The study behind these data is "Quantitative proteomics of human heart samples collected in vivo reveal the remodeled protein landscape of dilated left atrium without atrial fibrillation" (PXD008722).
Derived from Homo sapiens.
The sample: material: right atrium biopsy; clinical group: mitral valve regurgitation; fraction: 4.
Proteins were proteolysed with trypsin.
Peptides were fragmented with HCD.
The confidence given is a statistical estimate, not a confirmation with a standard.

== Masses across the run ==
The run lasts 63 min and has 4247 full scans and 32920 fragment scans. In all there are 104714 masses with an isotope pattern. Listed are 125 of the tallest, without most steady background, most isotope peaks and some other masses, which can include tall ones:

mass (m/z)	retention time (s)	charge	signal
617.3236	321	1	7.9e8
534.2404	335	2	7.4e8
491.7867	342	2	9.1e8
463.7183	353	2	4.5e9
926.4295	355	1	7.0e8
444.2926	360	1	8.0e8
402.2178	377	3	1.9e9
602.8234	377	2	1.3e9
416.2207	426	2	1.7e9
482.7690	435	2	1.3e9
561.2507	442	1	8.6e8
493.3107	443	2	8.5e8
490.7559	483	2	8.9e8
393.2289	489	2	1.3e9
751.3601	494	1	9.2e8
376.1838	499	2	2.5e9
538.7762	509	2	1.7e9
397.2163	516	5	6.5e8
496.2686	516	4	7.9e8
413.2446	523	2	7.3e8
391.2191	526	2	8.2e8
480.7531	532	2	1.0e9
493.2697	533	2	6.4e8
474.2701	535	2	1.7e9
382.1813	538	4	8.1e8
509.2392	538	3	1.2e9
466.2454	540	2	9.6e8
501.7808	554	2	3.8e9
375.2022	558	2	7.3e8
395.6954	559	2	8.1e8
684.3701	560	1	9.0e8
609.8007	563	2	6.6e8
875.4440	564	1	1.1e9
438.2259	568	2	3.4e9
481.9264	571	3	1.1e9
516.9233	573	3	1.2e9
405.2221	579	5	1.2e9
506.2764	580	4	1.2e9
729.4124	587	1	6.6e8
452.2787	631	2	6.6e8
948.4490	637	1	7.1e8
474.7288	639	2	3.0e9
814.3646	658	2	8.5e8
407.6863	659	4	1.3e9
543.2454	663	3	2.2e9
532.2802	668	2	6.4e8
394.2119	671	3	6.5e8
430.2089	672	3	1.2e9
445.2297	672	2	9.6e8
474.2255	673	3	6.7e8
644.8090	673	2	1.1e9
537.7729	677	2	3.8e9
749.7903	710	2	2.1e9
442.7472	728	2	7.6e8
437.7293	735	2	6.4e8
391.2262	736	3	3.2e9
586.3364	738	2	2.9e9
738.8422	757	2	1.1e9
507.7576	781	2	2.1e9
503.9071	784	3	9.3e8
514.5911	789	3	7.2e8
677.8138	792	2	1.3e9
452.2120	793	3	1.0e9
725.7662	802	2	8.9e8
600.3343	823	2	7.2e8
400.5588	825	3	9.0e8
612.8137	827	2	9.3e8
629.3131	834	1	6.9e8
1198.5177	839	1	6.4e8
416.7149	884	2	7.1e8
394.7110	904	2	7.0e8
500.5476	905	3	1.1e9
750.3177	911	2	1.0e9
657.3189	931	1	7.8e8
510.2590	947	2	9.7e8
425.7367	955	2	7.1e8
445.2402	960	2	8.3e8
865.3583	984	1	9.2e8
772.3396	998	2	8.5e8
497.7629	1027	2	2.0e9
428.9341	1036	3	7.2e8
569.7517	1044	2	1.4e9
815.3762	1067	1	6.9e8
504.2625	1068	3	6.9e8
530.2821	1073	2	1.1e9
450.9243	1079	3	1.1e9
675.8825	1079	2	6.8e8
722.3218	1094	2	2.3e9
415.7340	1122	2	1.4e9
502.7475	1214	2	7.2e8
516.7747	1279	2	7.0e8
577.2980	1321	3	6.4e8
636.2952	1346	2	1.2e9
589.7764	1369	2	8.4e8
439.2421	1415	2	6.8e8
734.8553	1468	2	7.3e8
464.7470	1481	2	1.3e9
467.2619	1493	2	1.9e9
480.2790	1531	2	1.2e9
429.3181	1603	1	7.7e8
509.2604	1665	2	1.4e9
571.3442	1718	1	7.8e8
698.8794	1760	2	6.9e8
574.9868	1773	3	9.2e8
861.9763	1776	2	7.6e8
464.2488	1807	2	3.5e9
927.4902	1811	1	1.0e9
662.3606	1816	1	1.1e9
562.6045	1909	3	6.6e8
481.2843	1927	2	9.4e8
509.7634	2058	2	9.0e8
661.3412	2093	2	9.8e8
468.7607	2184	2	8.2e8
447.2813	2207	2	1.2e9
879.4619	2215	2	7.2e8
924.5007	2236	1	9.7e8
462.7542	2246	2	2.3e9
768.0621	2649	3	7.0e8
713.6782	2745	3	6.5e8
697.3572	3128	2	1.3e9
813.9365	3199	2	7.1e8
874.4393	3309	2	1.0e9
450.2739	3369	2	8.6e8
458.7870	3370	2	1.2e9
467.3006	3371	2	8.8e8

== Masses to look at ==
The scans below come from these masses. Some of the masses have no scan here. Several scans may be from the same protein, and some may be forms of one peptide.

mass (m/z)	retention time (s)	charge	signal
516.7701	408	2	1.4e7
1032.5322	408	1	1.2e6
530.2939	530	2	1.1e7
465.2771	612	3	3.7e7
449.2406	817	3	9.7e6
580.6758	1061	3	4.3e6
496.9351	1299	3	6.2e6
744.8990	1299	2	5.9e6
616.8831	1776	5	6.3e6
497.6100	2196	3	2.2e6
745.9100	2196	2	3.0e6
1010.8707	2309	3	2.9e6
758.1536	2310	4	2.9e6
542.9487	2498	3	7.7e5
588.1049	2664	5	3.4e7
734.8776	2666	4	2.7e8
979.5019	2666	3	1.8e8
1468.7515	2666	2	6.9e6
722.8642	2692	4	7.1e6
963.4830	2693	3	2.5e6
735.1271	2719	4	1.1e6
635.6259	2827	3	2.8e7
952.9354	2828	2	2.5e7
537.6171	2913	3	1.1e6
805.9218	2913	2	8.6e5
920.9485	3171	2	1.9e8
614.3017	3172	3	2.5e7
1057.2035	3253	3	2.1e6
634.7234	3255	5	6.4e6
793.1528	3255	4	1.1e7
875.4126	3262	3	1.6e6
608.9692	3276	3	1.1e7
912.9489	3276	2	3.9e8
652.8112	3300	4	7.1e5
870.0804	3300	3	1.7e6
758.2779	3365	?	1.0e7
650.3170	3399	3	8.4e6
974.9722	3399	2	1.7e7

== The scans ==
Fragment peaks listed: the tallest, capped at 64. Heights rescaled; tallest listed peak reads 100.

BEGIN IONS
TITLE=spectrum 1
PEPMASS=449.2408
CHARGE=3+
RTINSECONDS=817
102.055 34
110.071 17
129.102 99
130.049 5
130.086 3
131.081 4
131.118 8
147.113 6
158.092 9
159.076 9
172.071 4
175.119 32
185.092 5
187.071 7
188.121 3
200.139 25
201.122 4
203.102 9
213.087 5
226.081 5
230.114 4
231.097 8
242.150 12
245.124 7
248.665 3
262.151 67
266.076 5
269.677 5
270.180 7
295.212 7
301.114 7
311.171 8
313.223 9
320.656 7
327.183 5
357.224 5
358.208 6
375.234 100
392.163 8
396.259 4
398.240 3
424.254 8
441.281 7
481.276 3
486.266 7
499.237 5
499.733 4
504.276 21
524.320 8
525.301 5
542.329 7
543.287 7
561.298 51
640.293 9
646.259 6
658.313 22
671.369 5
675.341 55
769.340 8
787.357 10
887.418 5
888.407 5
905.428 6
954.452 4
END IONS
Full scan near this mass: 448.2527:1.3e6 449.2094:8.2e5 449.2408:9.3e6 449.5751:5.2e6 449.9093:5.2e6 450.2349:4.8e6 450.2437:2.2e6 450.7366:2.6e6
Call: AKLQTENGELSR
Estimated confidence: fairly high
Other contenders: -
Fragment annotation:
375.234,y3
262.151,y2
675.341,y6
561.298,y5
102.055,immonium E
175.119,y1
200.139,b2
658.313,y6-NH3
504.276,y4
242.150,internal LQ
787.357,y7-NH3
203.102,internal TE-CO
158.092,y1-NH3
313.223,b3
159.076,internal GE-CO
231.097,internal TE
524.320,b5-H2O
424.254,b4-NH3
245.124,y2-NH3
295.212,b3-H2O
441.281,b4
301.114,internal ENG
543.287,y5-H2O
486.266,y4-H2O
187.071,internal GE
542.329,b5
358.208,y3-NH3
905.428,y8
887.418,y8-H2O
213.087,internal TE-H2O
671.369,b6
327.183,b6-H2O++
888.407,y8-NH3
525.301,b5-NH3
357.224,y3-H2O
172.071,internal NG
954.452,b9-NH3
230.114,internal QT
201.122,internal LS
188.121,y3++

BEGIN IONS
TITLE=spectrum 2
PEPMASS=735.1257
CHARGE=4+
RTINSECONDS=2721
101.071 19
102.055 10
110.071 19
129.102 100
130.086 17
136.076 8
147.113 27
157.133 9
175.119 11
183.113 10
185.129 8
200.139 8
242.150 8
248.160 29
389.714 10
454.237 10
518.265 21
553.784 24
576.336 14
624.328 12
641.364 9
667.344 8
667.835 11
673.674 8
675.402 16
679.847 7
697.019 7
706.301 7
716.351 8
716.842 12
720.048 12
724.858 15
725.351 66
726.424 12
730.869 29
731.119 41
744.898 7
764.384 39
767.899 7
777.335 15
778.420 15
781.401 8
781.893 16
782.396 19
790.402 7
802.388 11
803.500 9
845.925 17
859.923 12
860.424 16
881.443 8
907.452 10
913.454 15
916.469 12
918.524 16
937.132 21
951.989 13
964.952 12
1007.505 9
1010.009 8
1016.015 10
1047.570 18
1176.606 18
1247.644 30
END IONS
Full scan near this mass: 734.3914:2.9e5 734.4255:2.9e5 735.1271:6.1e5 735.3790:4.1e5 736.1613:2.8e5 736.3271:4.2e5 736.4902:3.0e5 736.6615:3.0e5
Call: KALQEAHQ(+0.98)QALDDLQAEEDKVNTLTK
Estimated confidence: fairly high
Other contenders: -
Fragment annotation:
129.102,y1-H2O
725.351,b13++
731.119,p-NH3++++ isotope
1247.644,y11
730.869,p-NH3++++
248.160,y2
147.113,y1
553.784,b10++
937.132,y25+++
518.265,b9++
110.071,immonium H
101.071,immonium Q
782.396,b14++ isotope
1047.570,y9
1176.606,y10
845.925,b15++
130.086,y1-NH3
781.893,b14++
860.424,y15++ isotope
675.402,y6
918.524,y8
778.420,b7
913.454,y24+++
576.336,y5
951.989,y17++
859.923,y15++
916.469,y16++
624.328,y11++
716.842,b13-NH3++
667.835,b12++
1016.015,y18++
102.055,immonium E
907.452,b8
454.237,b8++
389.714,b7++
183.113,b2-NH3
803.500,y7
641.364,b6
157.133,internal AL-CO
1007.505,y18-NH3++
200.139,b2
185.129,internal AL
716.351,b13-H2O++
242.150,internal LQ
881.443,b16++
744.898,y13++
679.847,y12-NH3++

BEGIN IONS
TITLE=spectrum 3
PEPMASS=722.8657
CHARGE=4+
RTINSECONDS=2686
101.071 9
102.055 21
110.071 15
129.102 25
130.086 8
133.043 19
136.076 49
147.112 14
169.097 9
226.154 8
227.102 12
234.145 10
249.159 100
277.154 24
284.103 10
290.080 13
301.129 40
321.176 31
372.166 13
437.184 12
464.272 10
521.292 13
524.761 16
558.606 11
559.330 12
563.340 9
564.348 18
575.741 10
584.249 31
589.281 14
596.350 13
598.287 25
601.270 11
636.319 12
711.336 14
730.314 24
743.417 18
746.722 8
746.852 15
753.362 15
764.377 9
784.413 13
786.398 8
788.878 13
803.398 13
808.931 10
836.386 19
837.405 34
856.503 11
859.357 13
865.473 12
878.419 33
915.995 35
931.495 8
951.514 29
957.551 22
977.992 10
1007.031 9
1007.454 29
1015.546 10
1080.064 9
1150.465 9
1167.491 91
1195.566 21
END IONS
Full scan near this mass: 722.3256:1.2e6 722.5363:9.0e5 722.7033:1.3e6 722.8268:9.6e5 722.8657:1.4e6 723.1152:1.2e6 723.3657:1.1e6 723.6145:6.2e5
Call: YHAASAEEQATIERNPYTIFHQALK
Estimated confidence: high
Other contenders: -
Fragment annotation:
136.076,immonium Y
301.129,b2
915.995,y15++
951.514,y16++
129.102,y1-H2O
730.314,b7
957.551,y8
102.055,immonium E
836.386,b15++
743.417,y6
110.071,immonium H
147.112,y1
372.166,b3
596.350,y5
859.357,b8
865.473,y14++
601.270,b6
856.503,y7
1015.546,y17++
808.931,y13++
1080.064,y18++
101.071,immonium Q
1007.031,y17-NH3++
130.086,y1-NH3
Another precursor seems to contribute: YIC(+57.02)ENQDSISSK (2+), giving y2 234.145, b2 277.154, y3 321.176, b3 437.184, y5 521.292, y6 636.319, y7 764.377, y8 878.419, y10 1167.491

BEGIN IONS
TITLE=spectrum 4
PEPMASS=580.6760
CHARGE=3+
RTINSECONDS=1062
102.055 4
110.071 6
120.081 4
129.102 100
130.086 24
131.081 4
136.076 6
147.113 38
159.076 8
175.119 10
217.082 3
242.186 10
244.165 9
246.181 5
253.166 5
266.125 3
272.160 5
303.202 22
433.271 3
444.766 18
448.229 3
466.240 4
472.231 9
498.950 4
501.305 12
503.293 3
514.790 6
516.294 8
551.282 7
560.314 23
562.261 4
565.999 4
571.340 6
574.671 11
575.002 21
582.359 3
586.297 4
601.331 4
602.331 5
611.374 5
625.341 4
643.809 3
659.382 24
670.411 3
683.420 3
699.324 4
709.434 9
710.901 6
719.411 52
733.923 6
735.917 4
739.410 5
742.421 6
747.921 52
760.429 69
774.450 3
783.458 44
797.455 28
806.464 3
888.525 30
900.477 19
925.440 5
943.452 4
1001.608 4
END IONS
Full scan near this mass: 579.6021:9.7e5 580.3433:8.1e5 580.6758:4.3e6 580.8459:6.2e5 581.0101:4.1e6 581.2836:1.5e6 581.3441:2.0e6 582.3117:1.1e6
Call: IRVKPDRTGVVTDGVK
Estimated confidence: high
Other contenders: -
Fragment annotation:
129.102,y1-H2O
747.921,b14++
719.411,b13++
147.113,y1
797.455,b15++
130.086,y1-NH3
303.202,y3
575.002,p-NH3+++
574.671,p-H2O+++
709.434,b6
516.294,y10++
710.901,b13-NH3++
253.166,b2-NH3
739.410,b14-NH3++
611.374,b11++
246.181,y2
735.917,y14++
433.271,b7++

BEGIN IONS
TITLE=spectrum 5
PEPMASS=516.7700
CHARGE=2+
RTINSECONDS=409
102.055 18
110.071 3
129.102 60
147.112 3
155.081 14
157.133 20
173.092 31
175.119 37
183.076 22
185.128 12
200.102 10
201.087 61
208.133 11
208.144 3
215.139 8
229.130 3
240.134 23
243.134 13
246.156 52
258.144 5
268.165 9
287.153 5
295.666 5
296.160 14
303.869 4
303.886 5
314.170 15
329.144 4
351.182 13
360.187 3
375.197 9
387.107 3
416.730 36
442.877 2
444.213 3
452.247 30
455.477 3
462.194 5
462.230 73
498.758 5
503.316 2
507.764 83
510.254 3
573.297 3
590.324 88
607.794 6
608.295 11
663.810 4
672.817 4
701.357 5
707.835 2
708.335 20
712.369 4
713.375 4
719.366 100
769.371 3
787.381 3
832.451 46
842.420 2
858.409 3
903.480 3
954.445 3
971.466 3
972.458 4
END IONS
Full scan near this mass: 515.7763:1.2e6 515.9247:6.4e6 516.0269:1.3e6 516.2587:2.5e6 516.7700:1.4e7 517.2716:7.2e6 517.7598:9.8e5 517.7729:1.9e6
Call: EALEKSEAR
Estimated confidence: high
Other contenders: -
Fragment annotation:
719.366,y6
590.324,y5
507.764,p-H2O++
462.230,y4
201.087,b2
246.156,y2
832.451,y7
175.119,y1
416.730,y7++
173.092,a2
452.247,y8++
240.134,internal EK-H2O
183.076,b2-H2O
157.133,internal AL-CO
102.055,a1
314.170,b3
296.160,b3-H2O
351.182,y6-H2O++
243.134,internal LE
185.128,internal AL
375.197,y3
215.139,internal LE-CO
287.153,y5-NH3++
701.357,y6-H2O
258.144,internal EK
295.666,y5++
903.480,y8
360.187,y6++
573.297,y5-NH3
769.371,b7-H2O
787.381,b7
229.130,y2-NH3

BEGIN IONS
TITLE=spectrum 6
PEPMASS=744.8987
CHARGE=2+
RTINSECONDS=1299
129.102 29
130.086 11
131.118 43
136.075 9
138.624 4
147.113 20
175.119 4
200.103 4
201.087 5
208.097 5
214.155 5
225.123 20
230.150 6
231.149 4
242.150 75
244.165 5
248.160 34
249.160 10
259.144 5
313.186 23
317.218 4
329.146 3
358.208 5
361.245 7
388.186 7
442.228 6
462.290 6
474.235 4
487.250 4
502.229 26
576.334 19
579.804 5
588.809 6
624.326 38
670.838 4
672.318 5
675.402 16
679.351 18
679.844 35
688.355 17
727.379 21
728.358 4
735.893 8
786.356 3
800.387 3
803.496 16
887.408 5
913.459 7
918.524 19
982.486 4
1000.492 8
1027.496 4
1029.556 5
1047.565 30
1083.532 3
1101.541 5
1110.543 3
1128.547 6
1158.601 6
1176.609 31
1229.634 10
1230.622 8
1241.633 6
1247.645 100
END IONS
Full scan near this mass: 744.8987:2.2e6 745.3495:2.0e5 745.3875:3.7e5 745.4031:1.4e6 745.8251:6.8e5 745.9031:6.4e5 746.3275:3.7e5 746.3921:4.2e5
Compared with scan 2, the neutral mass is about 1448.69 Da lighter. The peaks in common include scan 2's y5, y6, y7, y8, y9, y10, y11 and y11++.
Call: LQAEEDKVNTLTK
Estimated confidence: high
Other contenders: -
Fragment annotation:
1247.645,y11
242.150,b2
624.326,y11++
679.844,y12-NH3++
248.160,y2
1176.609,y10
1047.565,y9
129.102,y1-H2O
313.186,b3
225.123,b2-NH3
147.113,y1
918.524,y8
576.334,y5
679.351,y12-H2O++
688.355,y12++
803.496,y7
675.402,y6
130.086,y1-NH3
1229.634,y11-H2O
735.893,p-H2O++
1230.622,y11-NH3
361.245,y3
913.459,b8
230.150,y2-H2O
462.290,y4
588.809,y10++
442.228,b4
1241.633,b11
1128.547,b10
1158.601,y10-H2O
201.087,internal AE
214.155,a2
1029.556,y9-H2O
579.804,y10-H2O++
1027.496,b9
200.103,internal QA
1110.543,b10-H2O
329.146,internal QAE

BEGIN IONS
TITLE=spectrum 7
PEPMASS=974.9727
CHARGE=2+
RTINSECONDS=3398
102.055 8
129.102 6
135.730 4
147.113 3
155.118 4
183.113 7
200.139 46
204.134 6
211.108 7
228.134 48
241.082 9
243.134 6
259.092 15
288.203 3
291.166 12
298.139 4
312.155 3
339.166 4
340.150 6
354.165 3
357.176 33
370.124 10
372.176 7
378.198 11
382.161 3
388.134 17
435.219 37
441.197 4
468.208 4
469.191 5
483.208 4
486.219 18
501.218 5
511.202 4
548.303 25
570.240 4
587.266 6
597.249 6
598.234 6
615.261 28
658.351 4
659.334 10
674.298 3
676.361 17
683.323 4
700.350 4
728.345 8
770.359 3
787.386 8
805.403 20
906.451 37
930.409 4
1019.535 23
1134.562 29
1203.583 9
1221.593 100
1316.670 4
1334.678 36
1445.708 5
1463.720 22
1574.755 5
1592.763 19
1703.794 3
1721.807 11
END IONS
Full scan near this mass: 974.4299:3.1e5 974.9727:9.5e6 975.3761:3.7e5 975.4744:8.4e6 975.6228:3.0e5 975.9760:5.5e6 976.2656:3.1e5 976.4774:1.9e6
Call: NLQ(+0.98)EEISDLTEQLGSSGK
Estimated confidence: high
Other contenders: -
Fragment annotation:
1221.593,y12
228.134,b2
200.139,a2
435.219,y5
906.451,y9
1334.678,y13
357.176,b3
1134.562,y11
615.261,b5
548.303,y6
1019.535,y10
1463.720,y14
805.403,y8
1592.763,y15
486.219,b4
388.134,internal Q(+0.98)EE
676.361,y7
259.092,internal Q(+0.98)E
291.166,y3
1721.807,y16
378.198,y4
659.334,y7-NH3
370.124,internal Q(+0.98)EE-H2O
241.082,internal Q(+0.98)E-H2O
1203.583,y12-H2O
728.345,b6
102.055,immonium E
787.386,y8-H2O
211.108,b2-NH3
372.176,internal LQ(+0.98)E
204.134,y2
340.150,b3-NH3
598.234,b5-NH3
587.266,a5
597.249,b5-H2O
129.102,y1-H2O
243.134,internal LQ(+0.98)
469.191,b4-NH3
501.218,internal LQ(+0.98)EE
1574.755,y15-H2O
1445.708,y14-H2O
339.166,b3-H2O
700.350,a6
468.208,b4-H2O
930.409,b8
658.351,y7-H2O
1316.670,y13-H2O
1703.794,y16-H2O
354.165,internal LQ(+0.98)E-H2O
147.113,y1

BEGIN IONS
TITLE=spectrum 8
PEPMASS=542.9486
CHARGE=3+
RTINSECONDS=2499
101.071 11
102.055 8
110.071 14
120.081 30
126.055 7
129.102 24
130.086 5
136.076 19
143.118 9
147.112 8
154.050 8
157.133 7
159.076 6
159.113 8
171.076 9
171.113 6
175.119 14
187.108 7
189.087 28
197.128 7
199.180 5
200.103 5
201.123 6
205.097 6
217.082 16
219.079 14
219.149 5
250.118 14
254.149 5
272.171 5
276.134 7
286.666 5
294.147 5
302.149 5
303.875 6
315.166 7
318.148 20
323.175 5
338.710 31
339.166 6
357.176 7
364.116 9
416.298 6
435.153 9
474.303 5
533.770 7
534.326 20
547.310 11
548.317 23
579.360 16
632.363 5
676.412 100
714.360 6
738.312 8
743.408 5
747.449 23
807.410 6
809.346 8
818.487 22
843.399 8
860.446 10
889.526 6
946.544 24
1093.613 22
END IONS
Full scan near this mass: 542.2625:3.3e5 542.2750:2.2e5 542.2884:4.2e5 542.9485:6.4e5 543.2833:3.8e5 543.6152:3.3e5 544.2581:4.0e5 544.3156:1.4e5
Call: SEM(+15.99)AVFGAAAPYLRK
Estimated confidence: high
Other contenders: -
Fragment annotation:
676.412,y5
338.710,y5++
120.081,immonium F
189.087,a2
129.102,y1-H2O
946.544,y9
747.449,y6
818.487,y7
1093.613,y10
318.148,internal M(+15.99)AV
136.076,immonium Y
579.360,y4
217.082,b2
219.079,internal M(+15.99)A
547.310,y10++
435.153,b4
364.116,b3
143.118,internal AV-CO
102.055,immonium E
809.346,b8
738.312,b7
147.112,y1
276.134,internal FGA
171.113,internal AV
889.526,y8
205.097,internal FG
416.298,y3
632.363,y12++
200.103,internal GAA
130.086,y1-NH3

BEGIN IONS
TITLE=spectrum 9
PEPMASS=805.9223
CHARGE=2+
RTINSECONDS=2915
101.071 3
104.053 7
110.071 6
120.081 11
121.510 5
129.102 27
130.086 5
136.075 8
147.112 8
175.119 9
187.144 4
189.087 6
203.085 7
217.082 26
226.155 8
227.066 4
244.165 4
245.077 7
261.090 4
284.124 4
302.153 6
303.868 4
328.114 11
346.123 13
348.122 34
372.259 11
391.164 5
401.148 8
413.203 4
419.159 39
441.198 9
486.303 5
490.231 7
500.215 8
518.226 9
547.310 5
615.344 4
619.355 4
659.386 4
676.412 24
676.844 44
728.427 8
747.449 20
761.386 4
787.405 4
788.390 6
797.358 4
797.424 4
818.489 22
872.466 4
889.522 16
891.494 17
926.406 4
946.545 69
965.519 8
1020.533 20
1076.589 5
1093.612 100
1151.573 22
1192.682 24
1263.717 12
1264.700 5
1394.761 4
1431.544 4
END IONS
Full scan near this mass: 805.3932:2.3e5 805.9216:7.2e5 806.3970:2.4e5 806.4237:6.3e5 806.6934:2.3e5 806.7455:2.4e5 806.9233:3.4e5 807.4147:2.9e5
Relative to scan 8, the neutral mass is about 15.99 Da lighter. Recurring here: scan 8's y1, y5, y6, y7, y8, y9, y10 and y10++. Shifted by that mass: scan 8's b3 to 348.122, b4 to 419.159.
Call: SEMAVFGAAAPYLRK
Estimated confidence: high
Other contenders: -
Fragment annotation:
1093.612,y10
946.545,y9
419.159,b4
348.122,b3
129.102,y1-H2O
217.082,b2
676.412,y5
1192.682,y11
818.489,y7
747.449,y6
889.522,y8
1263.717,y12
120.081,immonium F
518.226,b5
401.148,b4-H2O
500.215,b5-H2O
136.075,immonium Y
147.112,y1
203.085,internal MA
490.231,a5
104.053,immonium M
189.087,a2
302.153,internal MAV
1076.589,y10-NH3
130.086,y1-NH3
547.310,y10++
391.164,a4
261.090,internal EM
659.386,y5-NH3
1394.761,y13

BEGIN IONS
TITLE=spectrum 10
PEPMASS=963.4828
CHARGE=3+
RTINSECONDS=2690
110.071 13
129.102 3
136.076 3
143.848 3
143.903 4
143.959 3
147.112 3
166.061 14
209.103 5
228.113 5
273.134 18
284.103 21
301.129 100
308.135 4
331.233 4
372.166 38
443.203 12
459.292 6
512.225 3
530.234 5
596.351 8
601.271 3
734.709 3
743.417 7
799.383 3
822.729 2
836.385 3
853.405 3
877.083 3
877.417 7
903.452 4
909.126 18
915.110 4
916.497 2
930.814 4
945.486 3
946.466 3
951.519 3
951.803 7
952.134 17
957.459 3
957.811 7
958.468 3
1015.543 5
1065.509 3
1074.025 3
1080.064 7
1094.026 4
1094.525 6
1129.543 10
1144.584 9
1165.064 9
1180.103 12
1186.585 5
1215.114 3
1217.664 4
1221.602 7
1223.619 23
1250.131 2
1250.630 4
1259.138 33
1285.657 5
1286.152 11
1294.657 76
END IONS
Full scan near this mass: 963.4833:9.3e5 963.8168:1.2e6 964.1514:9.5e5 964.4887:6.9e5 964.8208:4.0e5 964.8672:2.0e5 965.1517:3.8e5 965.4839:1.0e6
The same neutral mass as scan 3, at another charge and at about the same time. Shared peaks include that scan's b6, b15++, y1, y5, y6, y16++, y17++ and y18++.
Call: YHAASAEEQATIERNPYTIFHQALK
Estimated confidence: high
Other contenders: -
Fragment annotation:
301.129,b2
1294.657,y23++
372.166,b3
1259.138,y22++
1223.619,y21++
273.134,a2
909.126,y24+++
110.071,immonium H
443.203,b4
1180.103,y20++
1286.152,y23-NH3++
1144.584,y19++
596.351,y5
743.417,y6
957.811,p-NH3+++
1080.064,y18++
459.292,y4
209.103,internal HA
1015.543,y17++
1285.657,y23-H2O++
530.234,b5
1250.630,y22-NH3++
1217.664,y10
331.233,y3
129.102,y1-H2O
1215.114,y21-NH3++
512.225,b5-H2O
601.271,b6
136.076,immonium Y
147.112,y1
836.385,b15++
951.519,y16++
1250.131,y22-H2O++

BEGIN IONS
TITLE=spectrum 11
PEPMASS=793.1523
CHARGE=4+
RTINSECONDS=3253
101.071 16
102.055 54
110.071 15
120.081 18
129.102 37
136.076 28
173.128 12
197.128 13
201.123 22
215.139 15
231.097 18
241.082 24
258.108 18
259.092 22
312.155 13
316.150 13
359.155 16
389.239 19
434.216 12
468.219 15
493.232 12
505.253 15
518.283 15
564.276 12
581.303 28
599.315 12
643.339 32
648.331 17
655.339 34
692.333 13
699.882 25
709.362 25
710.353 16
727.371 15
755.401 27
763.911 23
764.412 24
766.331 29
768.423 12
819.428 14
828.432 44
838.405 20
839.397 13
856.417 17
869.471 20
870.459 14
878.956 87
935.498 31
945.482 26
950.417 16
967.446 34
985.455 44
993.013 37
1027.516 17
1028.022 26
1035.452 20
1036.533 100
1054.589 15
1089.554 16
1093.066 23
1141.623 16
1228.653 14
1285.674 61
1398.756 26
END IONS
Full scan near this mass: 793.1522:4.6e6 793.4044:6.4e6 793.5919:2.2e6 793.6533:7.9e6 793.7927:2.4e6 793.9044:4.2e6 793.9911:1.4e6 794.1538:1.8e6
Call: ENKNLQEEISDLTEQLGSSGKTIHELEK
Estimated confidence: high
Other contenders: -
Fragment annotation:
1036.533,y19++
878.956,y16++
1285.674,y12
102.055,a1
828.432,y15++
985.455,b8
993.013,y18++
129.102,y1-H2O
967.446,b8-H2O
655.339,y5
643.339,y12++
935.498,y17++
581.303,b5-H2O
755.401,y14-NH3++
1028.022,y19-NH3++
1398.756,y13
709.362,b6-H2O
699.882,y13++
241.082,internal EE-H2O
764.412,y14++ isotope
763.911,y14++
1093.066,y20++
259.092,internal EE
201.123,internal IS
838.405,b7-H2O
869.471,y7
389.239,y3
258.108,internal QE
231.097,internal TE
1027.516,y19-H2O++
856.417,b7
710.353,b6-NH3
359.155,internal TEQ
101.071,immonium Q
1141.623,y10
468.219,b4-H2O
1054.589,y9
727.371,b6
110.071,immonium H
518.283,y4
215.139,internal LT
819.428,y15-H2O++
1228.653,y11
316.150,internal ISD
197.128,internal LT-H2O
768.423,y6
599.315,b5
173.128,internal IS-CO
493.232,b8++

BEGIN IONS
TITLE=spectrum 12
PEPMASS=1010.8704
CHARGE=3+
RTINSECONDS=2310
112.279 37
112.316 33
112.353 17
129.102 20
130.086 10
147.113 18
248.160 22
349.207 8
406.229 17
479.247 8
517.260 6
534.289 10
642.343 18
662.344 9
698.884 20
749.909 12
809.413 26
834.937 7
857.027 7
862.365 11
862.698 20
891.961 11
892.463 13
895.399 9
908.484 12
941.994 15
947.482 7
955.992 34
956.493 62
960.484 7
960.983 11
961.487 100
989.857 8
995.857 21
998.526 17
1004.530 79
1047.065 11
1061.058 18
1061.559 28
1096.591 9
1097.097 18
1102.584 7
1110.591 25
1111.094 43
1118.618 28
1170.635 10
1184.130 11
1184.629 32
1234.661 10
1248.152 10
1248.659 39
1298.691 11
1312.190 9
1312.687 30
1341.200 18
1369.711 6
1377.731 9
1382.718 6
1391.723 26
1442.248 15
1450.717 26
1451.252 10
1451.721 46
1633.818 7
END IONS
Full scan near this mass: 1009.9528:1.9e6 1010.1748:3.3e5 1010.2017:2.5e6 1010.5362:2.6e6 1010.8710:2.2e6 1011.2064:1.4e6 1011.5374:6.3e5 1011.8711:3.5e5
Call: STVGGRRNENLVITGNNQPIVFQQGTTK via the M+2 peak
Estimated confidence: high
Other contenders: -
Fragment annotation:
956.493,b18++ isotope
1111.094,b21++ isotope
1248.659,b23++ isotope
955.992,b18++
1184.629,b22++ isotope
1312.687,b24++ isotope
1118.618,y10
1061.559,b20++ isotope
809.413,y7
1110.591,b21++
248.160,y2
129.102,y1-H2O
698.884,b13++
1061.058,b20++
147.113,y1
642.343,b12++
406.229,y4
892.463,b17++ isotope
908.484,y8
1184.130,b22++
891.961,b17++
1248.152,b23++
534.289,y5
130.086,y1-NH3
662.344,y6
1312.190,b24++
479.247,b9++
349.207,y3
834.937,b16++
947.482,b18-NH3++
517.260,y5-NH3
1382.718,b26-NH3++

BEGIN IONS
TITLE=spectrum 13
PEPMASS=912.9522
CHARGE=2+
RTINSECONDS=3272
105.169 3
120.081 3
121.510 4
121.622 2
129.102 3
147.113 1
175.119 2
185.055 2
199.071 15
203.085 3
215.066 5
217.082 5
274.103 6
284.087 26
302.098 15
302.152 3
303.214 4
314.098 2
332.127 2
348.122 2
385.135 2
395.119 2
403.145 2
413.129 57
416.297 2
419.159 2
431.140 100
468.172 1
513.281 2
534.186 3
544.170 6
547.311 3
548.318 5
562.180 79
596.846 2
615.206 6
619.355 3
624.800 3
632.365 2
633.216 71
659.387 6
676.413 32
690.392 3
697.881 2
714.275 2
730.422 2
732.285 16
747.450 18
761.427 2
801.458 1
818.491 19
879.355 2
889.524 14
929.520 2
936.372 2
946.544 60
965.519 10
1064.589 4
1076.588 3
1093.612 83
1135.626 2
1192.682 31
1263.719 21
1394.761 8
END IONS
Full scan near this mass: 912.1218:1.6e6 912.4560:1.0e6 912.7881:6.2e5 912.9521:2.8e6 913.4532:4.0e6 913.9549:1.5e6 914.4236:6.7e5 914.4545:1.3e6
Against scan 9, this peptide measures about 214.06 Da heavier. The peaks in common include that scan's y7, y8, y9, y10, y10++, y11, y12 and y13. Shifted by that mass: that scan's b2 to 431.140 (b4 here), b3 to 562.180 (b5 here), b4 to 633.216 (b6 here), b5 to 732.285 (b7 here).
Call: (+42.01)-GDSEMAVFGAAAPYLRK
Estimated confidence: high
Other contenders: -
Fragment annotation:
431.140,b4
1093.612,y10
562.180,b5
633.216,b6
946.544,y9
413.129,b4-H2O
676.413,y5
1192.682,y11
284.087,b3-H2O
1263.719,y12
818.491,y7
747.450,y6
732.285,b7
199.071,internal SE-H2O
302.098,b3
889.524,y8
1394.761,y13
544.170,b5-H2O
659.387,y5-NH3
615.206,b6-H2O
274.103,a3
217.082,internal SE
215.066,b2
303.214,y2
547.311,y10++
1076.588,y10-NH3
534.186,a5
203.085,internal MA
302.152,internal MAV
120.081,immonium F
129.102,y1-H2O
419.159,internal SEMA
416.297,y3
403.145,a4
936.372,b9
929.520,y9-NH3
332.127,internal EMA
879.355,b8
596.846,y11++
348.122,internal SEM
632.365,y12++
714.275,b7-H2O
730.422,y6-NH3
697.881,y13++
147.113,y1
801.458,y7-NH3

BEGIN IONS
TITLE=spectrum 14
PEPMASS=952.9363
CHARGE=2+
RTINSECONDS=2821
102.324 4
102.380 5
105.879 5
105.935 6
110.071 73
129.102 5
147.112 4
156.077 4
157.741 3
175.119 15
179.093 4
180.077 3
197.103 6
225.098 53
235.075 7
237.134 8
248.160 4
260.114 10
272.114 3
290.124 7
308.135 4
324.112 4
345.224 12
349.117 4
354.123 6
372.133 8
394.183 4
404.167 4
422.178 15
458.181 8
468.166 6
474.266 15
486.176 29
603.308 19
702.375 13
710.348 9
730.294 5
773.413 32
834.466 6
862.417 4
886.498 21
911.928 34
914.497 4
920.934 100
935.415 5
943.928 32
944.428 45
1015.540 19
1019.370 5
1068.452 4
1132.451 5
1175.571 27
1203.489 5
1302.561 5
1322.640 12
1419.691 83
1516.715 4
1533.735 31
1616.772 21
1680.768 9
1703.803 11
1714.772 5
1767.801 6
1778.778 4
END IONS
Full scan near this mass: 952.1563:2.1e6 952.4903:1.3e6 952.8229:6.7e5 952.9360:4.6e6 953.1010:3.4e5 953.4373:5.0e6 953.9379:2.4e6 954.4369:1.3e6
Call: HSM(+15.99)NPFC(+57.02)EIAVEEAVR
Estimated confidence: high
Other contenders: -
Fragment annotation:
920.934,p-CH4SO++
1419.691,y12
110.071,immonium H
225.098,b2
944.428,p-NH3++
773.413,y7
943.928,p-H2O++
1533.735,y13
486.176,b4
1175.571,y10
1616.772,y14-CH4SO
886.498,y8
1015.540,y9
603.308,y5
175.119,y1
474.266,y4
422.178,b4-CH4SO
702.375,y6
1322.640,y11
345.224,y3
1703.803,y15-CH4SO
1680.768,y14
710.348,y12++
372.133,b3
458.181,a4
235.075,internal SM(+15.99)
1767.801,y15
354.123,b3-H2O
468.166,b4-H2O
197.103,a2
1203.489,b10
1132.451,b9
1019.370,b8
1302.561,b11
730.294,b6
1516.715,y13-NH3
349.117,internal SM(+15.99)N
308.135,b3-CH4SO
1068.452,b9-CH4SO

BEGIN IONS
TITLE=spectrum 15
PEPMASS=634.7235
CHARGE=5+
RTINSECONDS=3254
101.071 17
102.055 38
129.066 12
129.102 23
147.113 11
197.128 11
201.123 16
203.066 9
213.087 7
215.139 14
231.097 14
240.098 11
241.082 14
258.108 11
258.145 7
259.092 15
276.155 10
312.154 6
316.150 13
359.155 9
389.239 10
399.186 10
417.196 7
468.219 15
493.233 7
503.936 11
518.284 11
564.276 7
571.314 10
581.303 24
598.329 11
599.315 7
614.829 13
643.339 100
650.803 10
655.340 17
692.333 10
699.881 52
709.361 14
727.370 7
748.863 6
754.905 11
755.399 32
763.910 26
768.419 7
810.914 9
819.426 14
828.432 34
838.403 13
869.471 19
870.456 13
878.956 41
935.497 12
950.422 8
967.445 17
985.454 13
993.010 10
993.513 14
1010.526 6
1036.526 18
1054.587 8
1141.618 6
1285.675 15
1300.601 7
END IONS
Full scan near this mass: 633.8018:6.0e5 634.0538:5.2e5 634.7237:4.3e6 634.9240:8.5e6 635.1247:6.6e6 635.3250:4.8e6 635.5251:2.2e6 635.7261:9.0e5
Same neutral mass as scan 11, at another charge and at about the same time. Shared peaks include scan 11's y12++, y13++, y14++, y15++, y16++, y17++, y18++ and y19++.
Call: ENKNLQEEISDLTEQLGSSGKTIHELEK
Estimated confidence: high
Other contenders: -
Fragment annotation:
643.339,y12++
699.881,y13++
878.956,y16++
102.055,a1
828.432,y15++
755.399,y14-NH3++
763.910,y14++
581.303,b5-H2O
129.102,y1-H2O
869.471,y7
1036.526,y19++
655.340,y5
101.071,immonium Q
967.445,b8-H2O
201.123,internal IS
468.219,b4-H2O
1285.675,y12
259.092,internal EE
231.097,internal TE
241.082,internal EE-H2O
709.361,b6-H2O
993.513,y18++ isotope
819.426,y15-H2O++
215.139,internal LT
614.829,y11++
316.150,internal ISD
985.454,b8
838.403,b7-H2O
935.497,y17++
258.108,internal QE
147.113,y1
518.284,y4
197.128,internal LT-H2O
754.905,y14-H2O++
240.098,internal QE-H2O
650.803,b11++
571.314,y10++
389.239,y3
993.010,y18++
276.155,y2
203.066,internal SD
359.155,internal TEQ
1054.587,y9
258.145,y2-H2O
768.419,y6
1300.601,b11
599.315,b5
417.196,internal SDLT
727.370,b6
213.087,internal TE-H2O
493.233,b8++
1141.618,y10
748.863,b13-H2O++

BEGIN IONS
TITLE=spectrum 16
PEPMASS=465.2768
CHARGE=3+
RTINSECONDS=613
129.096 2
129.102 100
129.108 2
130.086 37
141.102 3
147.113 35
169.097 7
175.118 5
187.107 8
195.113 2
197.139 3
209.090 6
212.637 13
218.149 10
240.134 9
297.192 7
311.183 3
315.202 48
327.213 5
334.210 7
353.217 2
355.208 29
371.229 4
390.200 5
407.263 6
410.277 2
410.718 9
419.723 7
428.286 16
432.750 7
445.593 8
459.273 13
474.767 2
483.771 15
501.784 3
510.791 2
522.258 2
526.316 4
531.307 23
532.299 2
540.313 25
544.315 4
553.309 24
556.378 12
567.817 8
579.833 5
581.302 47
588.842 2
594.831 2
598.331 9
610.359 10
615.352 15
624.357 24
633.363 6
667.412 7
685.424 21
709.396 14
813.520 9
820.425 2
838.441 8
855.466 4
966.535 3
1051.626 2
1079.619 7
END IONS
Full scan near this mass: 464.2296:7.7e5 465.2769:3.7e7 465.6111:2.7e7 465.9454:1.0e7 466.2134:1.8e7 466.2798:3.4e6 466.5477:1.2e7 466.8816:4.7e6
Call: no reliable match

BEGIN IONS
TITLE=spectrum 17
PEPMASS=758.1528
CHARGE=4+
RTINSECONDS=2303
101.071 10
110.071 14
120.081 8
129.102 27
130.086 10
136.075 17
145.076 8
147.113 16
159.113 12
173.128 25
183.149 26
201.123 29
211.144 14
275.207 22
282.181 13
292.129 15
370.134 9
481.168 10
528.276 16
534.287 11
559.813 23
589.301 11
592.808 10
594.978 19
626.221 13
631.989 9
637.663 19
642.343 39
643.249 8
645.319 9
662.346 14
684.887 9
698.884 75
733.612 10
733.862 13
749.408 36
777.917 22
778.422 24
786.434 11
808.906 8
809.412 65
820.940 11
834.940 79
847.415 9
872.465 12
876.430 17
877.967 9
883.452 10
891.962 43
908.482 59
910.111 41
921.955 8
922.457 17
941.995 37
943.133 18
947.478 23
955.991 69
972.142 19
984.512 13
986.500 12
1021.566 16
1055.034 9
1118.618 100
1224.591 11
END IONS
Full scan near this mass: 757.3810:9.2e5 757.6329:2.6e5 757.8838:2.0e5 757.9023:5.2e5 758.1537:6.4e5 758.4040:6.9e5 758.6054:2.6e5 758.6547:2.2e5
Call: STVGGRRNENLVITGNNQPIVFQQGTTK via the M+1 peak
Estimated confidence: high
Other contenders: -
Fragment annotation:
1118.618,y10
834.940,b16++
698.884,b13++
955.991,b18++
809.412,y7
908.482,y8
891.962,b17++
642.343,b12++
749.408,b14++
201.123,internal TV
129.102,y1-H2O
183.149,internal PI-CO
173.128,internal TV-CO
778.422,b15++ isotope
947.478,b18-NH3++
559.813,y10++
777.917,b15++
594.978,b17+++
637.663,b18+++
147.113,y1
1021.566,y9
211.144,internal PI
662.346,y6
534.287,y5
883.452,b17-NH3++
101.071,immonium Q
130.086,y1-NH3
592.808,b11++
645.319,y6-NH3
120.081,immonium F

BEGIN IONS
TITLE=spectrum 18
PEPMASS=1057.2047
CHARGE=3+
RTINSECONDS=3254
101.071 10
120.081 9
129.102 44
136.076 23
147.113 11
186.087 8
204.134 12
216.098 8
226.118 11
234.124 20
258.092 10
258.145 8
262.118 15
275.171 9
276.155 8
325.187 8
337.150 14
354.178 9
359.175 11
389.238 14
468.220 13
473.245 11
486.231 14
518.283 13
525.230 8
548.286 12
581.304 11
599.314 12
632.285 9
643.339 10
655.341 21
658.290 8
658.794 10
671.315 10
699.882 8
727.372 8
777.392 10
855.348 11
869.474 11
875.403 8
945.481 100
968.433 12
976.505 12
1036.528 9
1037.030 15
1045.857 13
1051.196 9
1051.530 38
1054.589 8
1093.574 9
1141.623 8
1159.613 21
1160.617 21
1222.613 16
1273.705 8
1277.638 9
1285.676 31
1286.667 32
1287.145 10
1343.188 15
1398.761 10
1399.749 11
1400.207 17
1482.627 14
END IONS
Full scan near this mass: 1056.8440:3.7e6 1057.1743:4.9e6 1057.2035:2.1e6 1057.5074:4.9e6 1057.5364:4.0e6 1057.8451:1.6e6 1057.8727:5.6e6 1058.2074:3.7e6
Same neutral mass as scan 15, at another charge and at about the same time. Recurring here: that scan's y5, y7, y9, y10, y12, y12++, y13++ and y19++.
Call: ENKNLQEEISDLTEQLGSSGKTIHELEK
Estimated confidence: high
Other contenders: -
Fragment annotation:
129.102,y1-H2O
1051.530,p-NH3+++
1285.676,y12
655.341,y5
1037.030,y19++ isotope
486.231,b4
389.238,y3
468.220,b4-H2O
518.283,y4
599.314,b5
968.433,b8-NH3
869.474,y7
581.304,b5-H2O
147.113,y1
1398.761,y13
101.071,immonium Q
643.339,y12++
1277.638,y23-NH3++
1036.528,y19++
354.178,b3-H2O
1051.196,p-H2O+++
1054.589,y9
1141.623,y10
216.098,a2
258.145,y2-H2O
276.155,y2
727.372,b6
699.882,y13++
Another precursor seems to contribute: NFPPSQDASGDLYTTSSQLTLPATQC(+57.02)LAGK (3+), giving y2 204.134, b2 262.118, y3 275.171, y5 548.286, b6 671.315, y7 777.392, y9 945.481, y11 1159.613

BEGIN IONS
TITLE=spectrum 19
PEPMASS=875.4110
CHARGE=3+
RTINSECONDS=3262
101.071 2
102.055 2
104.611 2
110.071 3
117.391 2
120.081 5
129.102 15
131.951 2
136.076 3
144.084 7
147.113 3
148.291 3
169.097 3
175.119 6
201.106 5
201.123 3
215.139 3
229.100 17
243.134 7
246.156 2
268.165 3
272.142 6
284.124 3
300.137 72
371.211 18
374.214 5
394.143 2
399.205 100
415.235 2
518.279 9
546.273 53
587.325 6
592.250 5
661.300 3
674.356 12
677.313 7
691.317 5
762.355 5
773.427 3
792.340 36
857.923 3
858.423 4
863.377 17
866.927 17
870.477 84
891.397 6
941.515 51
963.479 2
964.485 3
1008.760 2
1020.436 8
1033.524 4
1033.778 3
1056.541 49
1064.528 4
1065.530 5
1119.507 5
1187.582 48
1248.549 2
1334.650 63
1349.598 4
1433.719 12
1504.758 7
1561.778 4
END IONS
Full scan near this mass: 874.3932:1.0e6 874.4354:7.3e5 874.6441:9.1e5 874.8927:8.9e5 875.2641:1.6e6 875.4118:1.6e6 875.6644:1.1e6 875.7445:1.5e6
Call: KKM(+15.99)DADLSQLQTEVEEAVQEC(+57.02)R via the M+1 peak
Estimated confidence: very low
Other contenders: KKM(+15.99)DADLSQ(+0.98)LQTEVEEAVQEC(+57.02)R (very low); KKM(+15.99)DADLSQLQ(+0.98)TEVEEAVQEC(+57.02)R (very low)
Fragment annotation (top candidate):
866.927,b15++
129.102,b2++
1020.436,y8
891.397,y7
175.119,y1
1119.507,y9
762.355,y6
691.317,y5
592.250,y4
858.423,b15-H2O++ isotope
1349.598,y11
857.923,b15-H2O++
102.055,immonium E
1248.549,y10
101.071,immonium Q

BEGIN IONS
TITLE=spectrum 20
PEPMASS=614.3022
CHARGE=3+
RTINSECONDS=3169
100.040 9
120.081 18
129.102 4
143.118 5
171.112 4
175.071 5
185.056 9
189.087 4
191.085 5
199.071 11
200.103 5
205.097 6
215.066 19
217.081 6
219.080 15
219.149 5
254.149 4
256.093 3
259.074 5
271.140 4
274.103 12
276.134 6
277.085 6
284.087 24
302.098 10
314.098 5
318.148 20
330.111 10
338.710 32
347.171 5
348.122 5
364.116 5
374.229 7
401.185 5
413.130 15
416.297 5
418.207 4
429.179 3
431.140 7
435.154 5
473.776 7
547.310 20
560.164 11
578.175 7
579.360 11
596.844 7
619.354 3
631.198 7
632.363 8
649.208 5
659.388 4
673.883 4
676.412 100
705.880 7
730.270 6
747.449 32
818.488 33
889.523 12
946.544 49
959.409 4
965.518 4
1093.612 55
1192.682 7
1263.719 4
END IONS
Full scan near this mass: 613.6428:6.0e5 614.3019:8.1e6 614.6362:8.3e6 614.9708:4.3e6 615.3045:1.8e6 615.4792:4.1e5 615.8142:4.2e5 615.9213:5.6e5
Relative to scan 13, the neutral mass is about 15.99 Da heavier. Shared peaks include that scan's y8, y9, y10, y10++, y11, y11++, y12 and y12++. Shifted by that mass, divided by the ion's charge: that scan's b5 to 578.175, b6 to 649.208, y13++ to 705.880.
Call: (+42.01)-GDSEM(+15.99)AVFGAAAPYLRK
Estimated confidence: high
Other contenders: -
Fragment annotation:
676.412,y5
1093.612,y10
946.544,y9
818.488,y7
747.449,y6
338.710,y5++
284.087,b3-H2O
318.148,internal M(+15.99)AV
547.310,y10++
215.066,b2
120.081,immonium F
413.130,b4-H2O
219.080,internal M(+15.99)A
889.523,y8
274.103,a3
560.164,b5-H2O
199.071,internal SE-H2O
579.360,y4
330.111,internal EM(+15.99)A-H2O
302.098,b3
100.040,b1
632.363,y12++
1192.682,y11
596.844,y11++
578.175,b5
705.880,y13++
473.776,y9++
431.140,b4
374.229,y6++
631.198,b6-H2O
730.270,b7-H2O
276.134,internal FGA
217.081,internal SE
205.097,internal FG
277.085,internal EM(+15.99)
416.297,y3
143.118,internal AV-CO
191.085,internal M(+15.99)A-CO
649.208,b6
200.103,internal GAA
435.154,internal SEM(+15.99)A
364.116,internal SEM(+15.99)
259.074,internal EM(+15.99)-H2O
347.171,internal FGAA
348.122,internal EM(+15.99)A
673.883,y13-CH4SO++
659.388,y5-NH3
171.112,internal AV
1263.719,y12
129.102,y1-H2O
959.409,b10-CH4SO
271.140,internal GAAA
189.087,internal SE-CO

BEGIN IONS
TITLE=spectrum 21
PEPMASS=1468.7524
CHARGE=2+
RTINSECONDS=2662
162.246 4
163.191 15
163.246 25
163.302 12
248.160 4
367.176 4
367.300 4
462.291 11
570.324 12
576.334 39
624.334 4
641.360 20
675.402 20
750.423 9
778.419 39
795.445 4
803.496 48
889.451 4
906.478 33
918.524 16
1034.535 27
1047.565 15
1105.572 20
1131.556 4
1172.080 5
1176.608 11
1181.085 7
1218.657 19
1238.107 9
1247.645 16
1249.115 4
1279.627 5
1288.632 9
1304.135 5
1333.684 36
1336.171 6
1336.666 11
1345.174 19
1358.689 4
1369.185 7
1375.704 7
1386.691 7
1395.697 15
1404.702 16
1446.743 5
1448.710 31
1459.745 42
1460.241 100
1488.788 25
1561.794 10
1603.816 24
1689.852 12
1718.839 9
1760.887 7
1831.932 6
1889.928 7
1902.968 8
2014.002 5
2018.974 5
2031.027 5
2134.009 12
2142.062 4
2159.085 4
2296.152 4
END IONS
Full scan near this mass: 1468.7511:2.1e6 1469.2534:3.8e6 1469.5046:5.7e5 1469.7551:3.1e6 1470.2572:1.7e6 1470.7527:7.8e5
Relative to scan 2, this peptide measures about 0.98 Da lighter. Shared peaks include that scan's y2, y5, y6, y7, y8, y9, y10 and y11. Shifted by that mass: scan 2's b8 to 906.478.
Call: KALQEAHQQALDDLQAEEDKVNTLTK
Estimated confidence: high
Other contenders: -
Fragment annotation:
1460.241,p-NH3++
803.496,y7
1459.745,p-H2O++
576.334,y5
778.419,b7
1333.684,b12
906.478,b8
1448.710,b13
1034.535,b9
1488.788,y13
1603.816,y14
1105.572,b10
641.360,b6
675.402,y6
1345.174,b24++
1218.657,b11
918.524,y8
1247.645,y11
1404.702,y25++
1047.565,y9
1395.697,b25++
1689.852,b15
2134.009,b19
570.324,b5
1336.666,b24-NH3++
1176.608,y10
462.291,y4
1561.794,b14
1238.107,b22++
1288.632,b23++
750.423,a7
1718.839,y15
1902.968,y17
1369.185,y24++
1375.704,y12
1181.085,b21++
1760.887,b16
1889.928,b17
1386.691,b25-H2O++
1831.932,y16
1336.171,b24-H2O++
1279.627,b23-H2O++
2018.974,b18
2014.002,y18-NH3
1304.135,y23-NH3++
2031.027,y18
1172.080,b21-H2O++
2296.152,y20
889.451,b8-NH3
624.334,b6-NH3
2142.062,y19-NH3
2159.085,y19
1131.556,b20++
248.160,y2
1358.689,y12-NH3

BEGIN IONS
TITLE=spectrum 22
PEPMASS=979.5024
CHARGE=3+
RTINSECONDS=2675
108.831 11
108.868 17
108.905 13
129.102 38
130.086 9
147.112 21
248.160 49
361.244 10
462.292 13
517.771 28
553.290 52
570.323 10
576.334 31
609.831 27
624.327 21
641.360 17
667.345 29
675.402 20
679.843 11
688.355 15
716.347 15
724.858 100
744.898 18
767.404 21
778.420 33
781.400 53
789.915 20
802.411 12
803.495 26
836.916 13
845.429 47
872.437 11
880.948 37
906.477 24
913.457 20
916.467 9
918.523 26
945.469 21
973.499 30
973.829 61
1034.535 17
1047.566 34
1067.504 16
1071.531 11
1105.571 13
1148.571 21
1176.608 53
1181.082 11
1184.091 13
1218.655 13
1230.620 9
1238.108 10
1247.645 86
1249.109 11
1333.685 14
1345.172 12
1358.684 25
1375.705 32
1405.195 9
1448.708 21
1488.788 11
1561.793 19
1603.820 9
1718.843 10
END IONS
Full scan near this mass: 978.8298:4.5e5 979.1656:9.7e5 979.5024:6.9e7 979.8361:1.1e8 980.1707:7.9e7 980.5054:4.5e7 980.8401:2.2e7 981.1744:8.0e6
Same neutral mass as scan 21, in a different charge state and at about the same time. Shared peaks include that scan's y8, y9, y10, y11, y12, y13, y14 and y15.
Call: KALQEAHQQALDDLQAEEDKVNTLTK
Estimated confidence: high
Other contenders: -
Fragment annotation:
724.858,b13++
1247.645,y11
973.829,p-NH3+++
1176.608,y10
781.400,b14++
553.290,b10++
248.160,y2
845.429,b15++
129.102,y1-H2O
880.948,b16++
1047.566,y9
778.420,b7
1375.705,y12
576.334,y5
973.499,p-H2O+++
667.345,b12++
517.771,b9++
609.831,b11++
918.523,y8
803.495,y7
1358.684,y12-NH3
906.477,b8
1148.571,y20++
1448.708,b13
945.469,b17++
624.327,y11++
147.112,y1
675.402,y6
1561.793,b14
744.898,y13++
1034.535,b9
641.360,b6
1067.504,b19++
688.355,y12++
716.347,b13-NH3++
1333.685,b12
462.292,y4
1184.091,y21++
836.916,b15-NH3++
1218.655,b11
1105.571,b10
802.411,y14++
1345.172,b24++
872.437,b16-NH3++
1071.531,y19-NH3++
679.843,y12-NH3++
1488.788,y13
1181.082,b21++
1718.843,y15
570.323,b5
361.244,y3
1238.108,b22++
130.086,y1-NH3
916.467,y16++
1603.820,y14
1230.620,y11-NH3

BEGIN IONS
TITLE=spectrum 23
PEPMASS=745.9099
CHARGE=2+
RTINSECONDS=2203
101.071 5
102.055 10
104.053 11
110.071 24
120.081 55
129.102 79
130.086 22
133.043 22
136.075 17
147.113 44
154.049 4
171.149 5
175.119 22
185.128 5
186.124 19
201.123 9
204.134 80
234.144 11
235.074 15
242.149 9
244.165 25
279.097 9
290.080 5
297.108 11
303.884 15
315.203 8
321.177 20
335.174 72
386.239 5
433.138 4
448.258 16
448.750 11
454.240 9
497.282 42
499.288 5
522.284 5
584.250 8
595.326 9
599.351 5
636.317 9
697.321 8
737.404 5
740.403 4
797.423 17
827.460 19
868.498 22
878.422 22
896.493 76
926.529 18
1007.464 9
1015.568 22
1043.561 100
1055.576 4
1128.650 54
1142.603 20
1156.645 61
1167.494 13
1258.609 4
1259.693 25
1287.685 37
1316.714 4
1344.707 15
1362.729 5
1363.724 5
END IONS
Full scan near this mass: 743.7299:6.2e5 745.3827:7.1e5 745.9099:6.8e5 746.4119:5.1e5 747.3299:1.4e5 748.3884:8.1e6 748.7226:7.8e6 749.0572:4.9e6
Call: AIVRGNEGVFIMGK
Estimated confidence: high
Other contenders: -
Fragment annotation:
1043.561,b10
204.134,y2
129.102,y1-H2O
896.493,b9
335.174,y3
1156.645,b11
120.081,immonium F
1128.650,a11
147.113,y1
1287.685,b12
1259.693,a12
130.086,y1-NH3
868.498,a9
1015.568,a10
186.124,y2-H2O
797.423,b8
448.258,y4
1344.707,b13
448.750,b9++
104.053,immonium M
102.055,immonium E
595.326,y5
522.284,b10++
185.128,b2
740.403,b7
1316.714,a13

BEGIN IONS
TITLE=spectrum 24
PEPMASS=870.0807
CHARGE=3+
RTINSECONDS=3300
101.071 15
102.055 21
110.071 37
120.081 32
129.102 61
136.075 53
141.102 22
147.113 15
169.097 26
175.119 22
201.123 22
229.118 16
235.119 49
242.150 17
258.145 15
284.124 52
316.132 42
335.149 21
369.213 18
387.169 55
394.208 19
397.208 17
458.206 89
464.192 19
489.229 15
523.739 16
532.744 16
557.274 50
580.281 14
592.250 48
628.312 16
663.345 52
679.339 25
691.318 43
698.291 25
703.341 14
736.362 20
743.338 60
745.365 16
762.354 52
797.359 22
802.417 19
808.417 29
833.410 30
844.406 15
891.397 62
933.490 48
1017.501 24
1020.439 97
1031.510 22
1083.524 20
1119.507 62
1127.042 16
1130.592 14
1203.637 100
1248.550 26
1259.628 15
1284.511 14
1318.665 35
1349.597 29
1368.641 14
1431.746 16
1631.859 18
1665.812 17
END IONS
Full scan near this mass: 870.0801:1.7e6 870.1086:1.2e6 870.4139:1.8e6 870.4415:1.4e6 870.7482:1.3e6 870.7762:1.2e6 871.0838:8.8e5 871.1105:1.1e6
Call: KKMDADLSQLQ(+0.98)TEVEEAVQEC(+57.02)R
Estimated confidence: high
Other contenders: -
Fragment annotation:
1020.439,y8
1119.507,y9
891.397,y7
129.102,b2++
762.354,y6
557.274,b5-NH3
592.250,y4
691.318,y5
1349.597,y11
1248.550,y10
1017.501,b9
175.119,y1
335.149,y2
102.055,immonium E
736.362,b13-H2O++
802.417,b7
464.192,y3
745.365,b13++
1259.628,b11
101.071,immonium Q
1130.592,b10

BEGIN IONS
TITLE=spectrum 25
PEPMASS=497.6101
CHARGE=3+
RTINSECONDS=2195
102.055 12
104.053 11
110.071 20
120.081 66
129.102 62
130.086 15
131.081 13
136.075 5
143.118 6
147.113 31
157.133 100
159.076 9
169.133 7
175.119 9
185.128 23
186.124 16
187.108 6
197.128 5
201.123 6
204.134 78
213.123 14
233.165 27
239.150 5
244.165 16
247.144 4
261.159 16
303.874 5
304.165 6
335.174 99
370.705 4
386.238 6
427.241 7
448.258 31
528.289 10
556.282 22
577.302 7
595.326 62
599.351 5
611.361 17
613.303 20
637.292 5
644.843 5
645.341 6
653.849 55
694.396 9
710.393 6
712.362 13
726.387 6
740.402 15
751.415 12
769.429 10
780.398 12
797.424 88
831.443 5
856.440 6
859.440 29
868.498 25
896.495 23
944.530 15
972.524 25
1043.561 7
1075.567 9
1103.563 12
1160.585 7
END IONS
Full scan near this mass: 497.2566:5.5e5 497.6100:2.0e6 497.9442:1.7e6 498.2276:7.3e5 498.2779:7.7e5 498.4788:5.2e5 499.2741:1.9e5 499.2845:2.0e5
The same neutral mass as scan 23, at another charge and at about the same time. Recurring here: scan 23's b8, b9, b10, y1, y2, y3, y4 and y5.
Call: AIVRGNEGVFIMGK
Estimated confidence: high
Other contenders: -
Fragment annotation:
157.133,a2
335.174,y3
797.424,b8
204.134,y2
120.081,immonium F
595.326,y5
129.102,y1-H2O
653.849,y12++
448.258,y4
147.113,y1
233.165,internal FI-CO
868.498,a9
896.495,b9
185.128,b2
611.361,b6
186.124,y2-H2O
261.159,internal FI
130.086,y1-NH3
740.402,b7
102.055,immonium E
751.415,y7
780.398,b8-NH3
104.053,immonium M
769.429,a8
694.396,y6
427.241,internal VRGN
1043.561,b10
710.393,y13++
304.165,internal GVF
645.341,y12-NH3++
187.108,y2-NH3
644.843,y12-H2O++
370.705,b7++
247.144,internal VF

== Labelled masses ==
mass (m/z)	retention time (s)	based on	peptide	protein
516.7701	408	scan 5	EALEKSEAR	MYH7
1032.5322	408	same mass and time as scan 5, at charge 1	EALEKSEAR	MYH7
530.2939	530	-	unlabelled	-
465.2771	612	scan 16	unlabelled	-
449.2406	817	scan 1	AKLQTENGELSR	MYH7
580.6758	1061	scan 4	IRVKPDRTGVVTDGVK	ETFB
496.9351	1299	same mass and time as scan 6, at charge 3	LQAEEDKVNTLTK	MYH7 (or a close relative)
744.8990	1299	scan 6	LQAEEDKVNTLTK	MYH7 (or a close relative)
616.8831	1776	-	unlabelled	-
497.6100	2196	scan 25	AIVRGNEGVFIMGK	SGCB
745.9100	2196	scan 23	AIVRGNEGVFIMGK	SGCB
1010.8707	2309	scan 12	STVGGRRNENLVITGNNQPIVFQQGTTK via the M+2 peak	SGCB
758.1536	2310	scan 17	STVGGRRNENLVITGNNQPIVFQQGTTK via the M+1 peak	SGCB
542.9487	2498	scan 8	SEM(+15.99)AVFGAAAPYLRK	MYH7
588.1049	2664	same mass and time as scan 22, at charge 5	KALQEAHQQALDDLQAEEDKVNTLTK	MYH7
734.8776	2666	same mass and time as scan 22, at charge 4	KALQEAHQQALDDLQAEEDKVNTLTK	MYH7
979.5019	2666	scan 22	KALQEAHQQALDDLQAEEDKVNTLTK	MYH7
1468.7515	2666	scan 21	KALQEAHQQALDDLQAEEDKVNTLTK	MYH7
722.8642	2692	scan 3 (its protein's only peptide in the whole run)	YHAASAEEQATIERNPYTIFHQALK	MRPS7 (rests on one peptide)
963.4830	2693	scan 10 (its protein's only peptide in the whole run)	YHAASAEEQATIERNPYTIFHQALK	MRPS7 (rests on one peptide)
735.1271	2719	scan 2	KALQEAHQ(+0.98)QALDDLQAEEDKVNTLTK	MYH7
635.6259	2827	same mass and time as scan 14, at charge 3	HSM(+15.99)NPFC(+57.02)EIAVEEAVR	ETFB
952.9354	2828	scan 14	HSM(+15.99)NPFC(+57.02)EIAVEEAVR	ETFB
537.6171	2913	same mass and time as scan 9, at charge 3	SEMAVFGAAAPYLRK	MYH7
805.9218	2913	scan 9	SEMAVFGAAAPYLRK	MYH7
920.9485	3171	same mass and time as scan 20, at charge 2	(+42.01)-GDSEM(+15.99)AVFGAAAPYLRK	MYH7
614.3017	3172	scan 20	(+42.01)-GDSEM(+15.99)AVFGAAAPYLRK	MYH7
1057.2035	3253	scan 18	ENKNLQEEISDLTEQLGSSGKTIHELEK	MYH7
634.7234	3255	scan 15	ENKNLQEEISDLTEQLGSSGKTIHELEK	MYH7
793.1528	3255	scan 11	ENKNLQEEISDLTEQLGSSGKTIHELEK	MYH7
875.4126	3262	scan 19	KKM(+15.99)DADLSQLQTEVEEAVQEC(+57.02)R via the M+1 peak (modification uncertain)	MYH7
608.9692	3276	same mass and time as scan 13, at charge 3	(+42.01)-GDSEMAVFGAAAPYLRK	MYH7
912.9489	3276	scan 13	(+42.01)-GDSEMAVFGAAAPYLRK	MYH7
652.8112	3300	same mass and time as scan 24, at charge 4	KKMDADLSQLQ(+0.98)TEVEEAVQEC(+57.02)R	MYH7
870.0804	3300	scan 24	KKMDADLSQLQ(+0.98)TEVEEAVQEC(+57.02)R	MYH7
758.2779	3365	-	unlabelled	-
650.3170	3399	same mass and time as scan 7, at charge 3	NLQ(+0.98)EEISDLTEQLGSSGK	MYH7
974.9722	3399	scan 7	NLQ(+0.98)EEISDLTEQLGSSGK	MYH7

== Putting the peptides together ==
- Scans 1, 2, 5, 6, 7, 8, 9, 11, 13, 15, 18, 19, 20, 21, 22 and 24: 9 peptides of Myosin-7 (MYH7, P12883). These scans cover residues 2-18, 861-869, 997-1022, 1278-1289, 1501-1528 and 1728-1749 of its 1935 residues. 1 of the peptides could also come from a close relative.
- Scans 4 and 14: 2 peptides of Electron transfer flavoprotein subunit beta (ETFB, P38117). These scans cover residues 20-51 of its 255 residues.
- Scans 12, 17, 23 and 25: 2 peptides of Beta-sarcoglycan (SGCB, Q16585). These scans cover residues 125-152 and 224-237 of its 318 residues.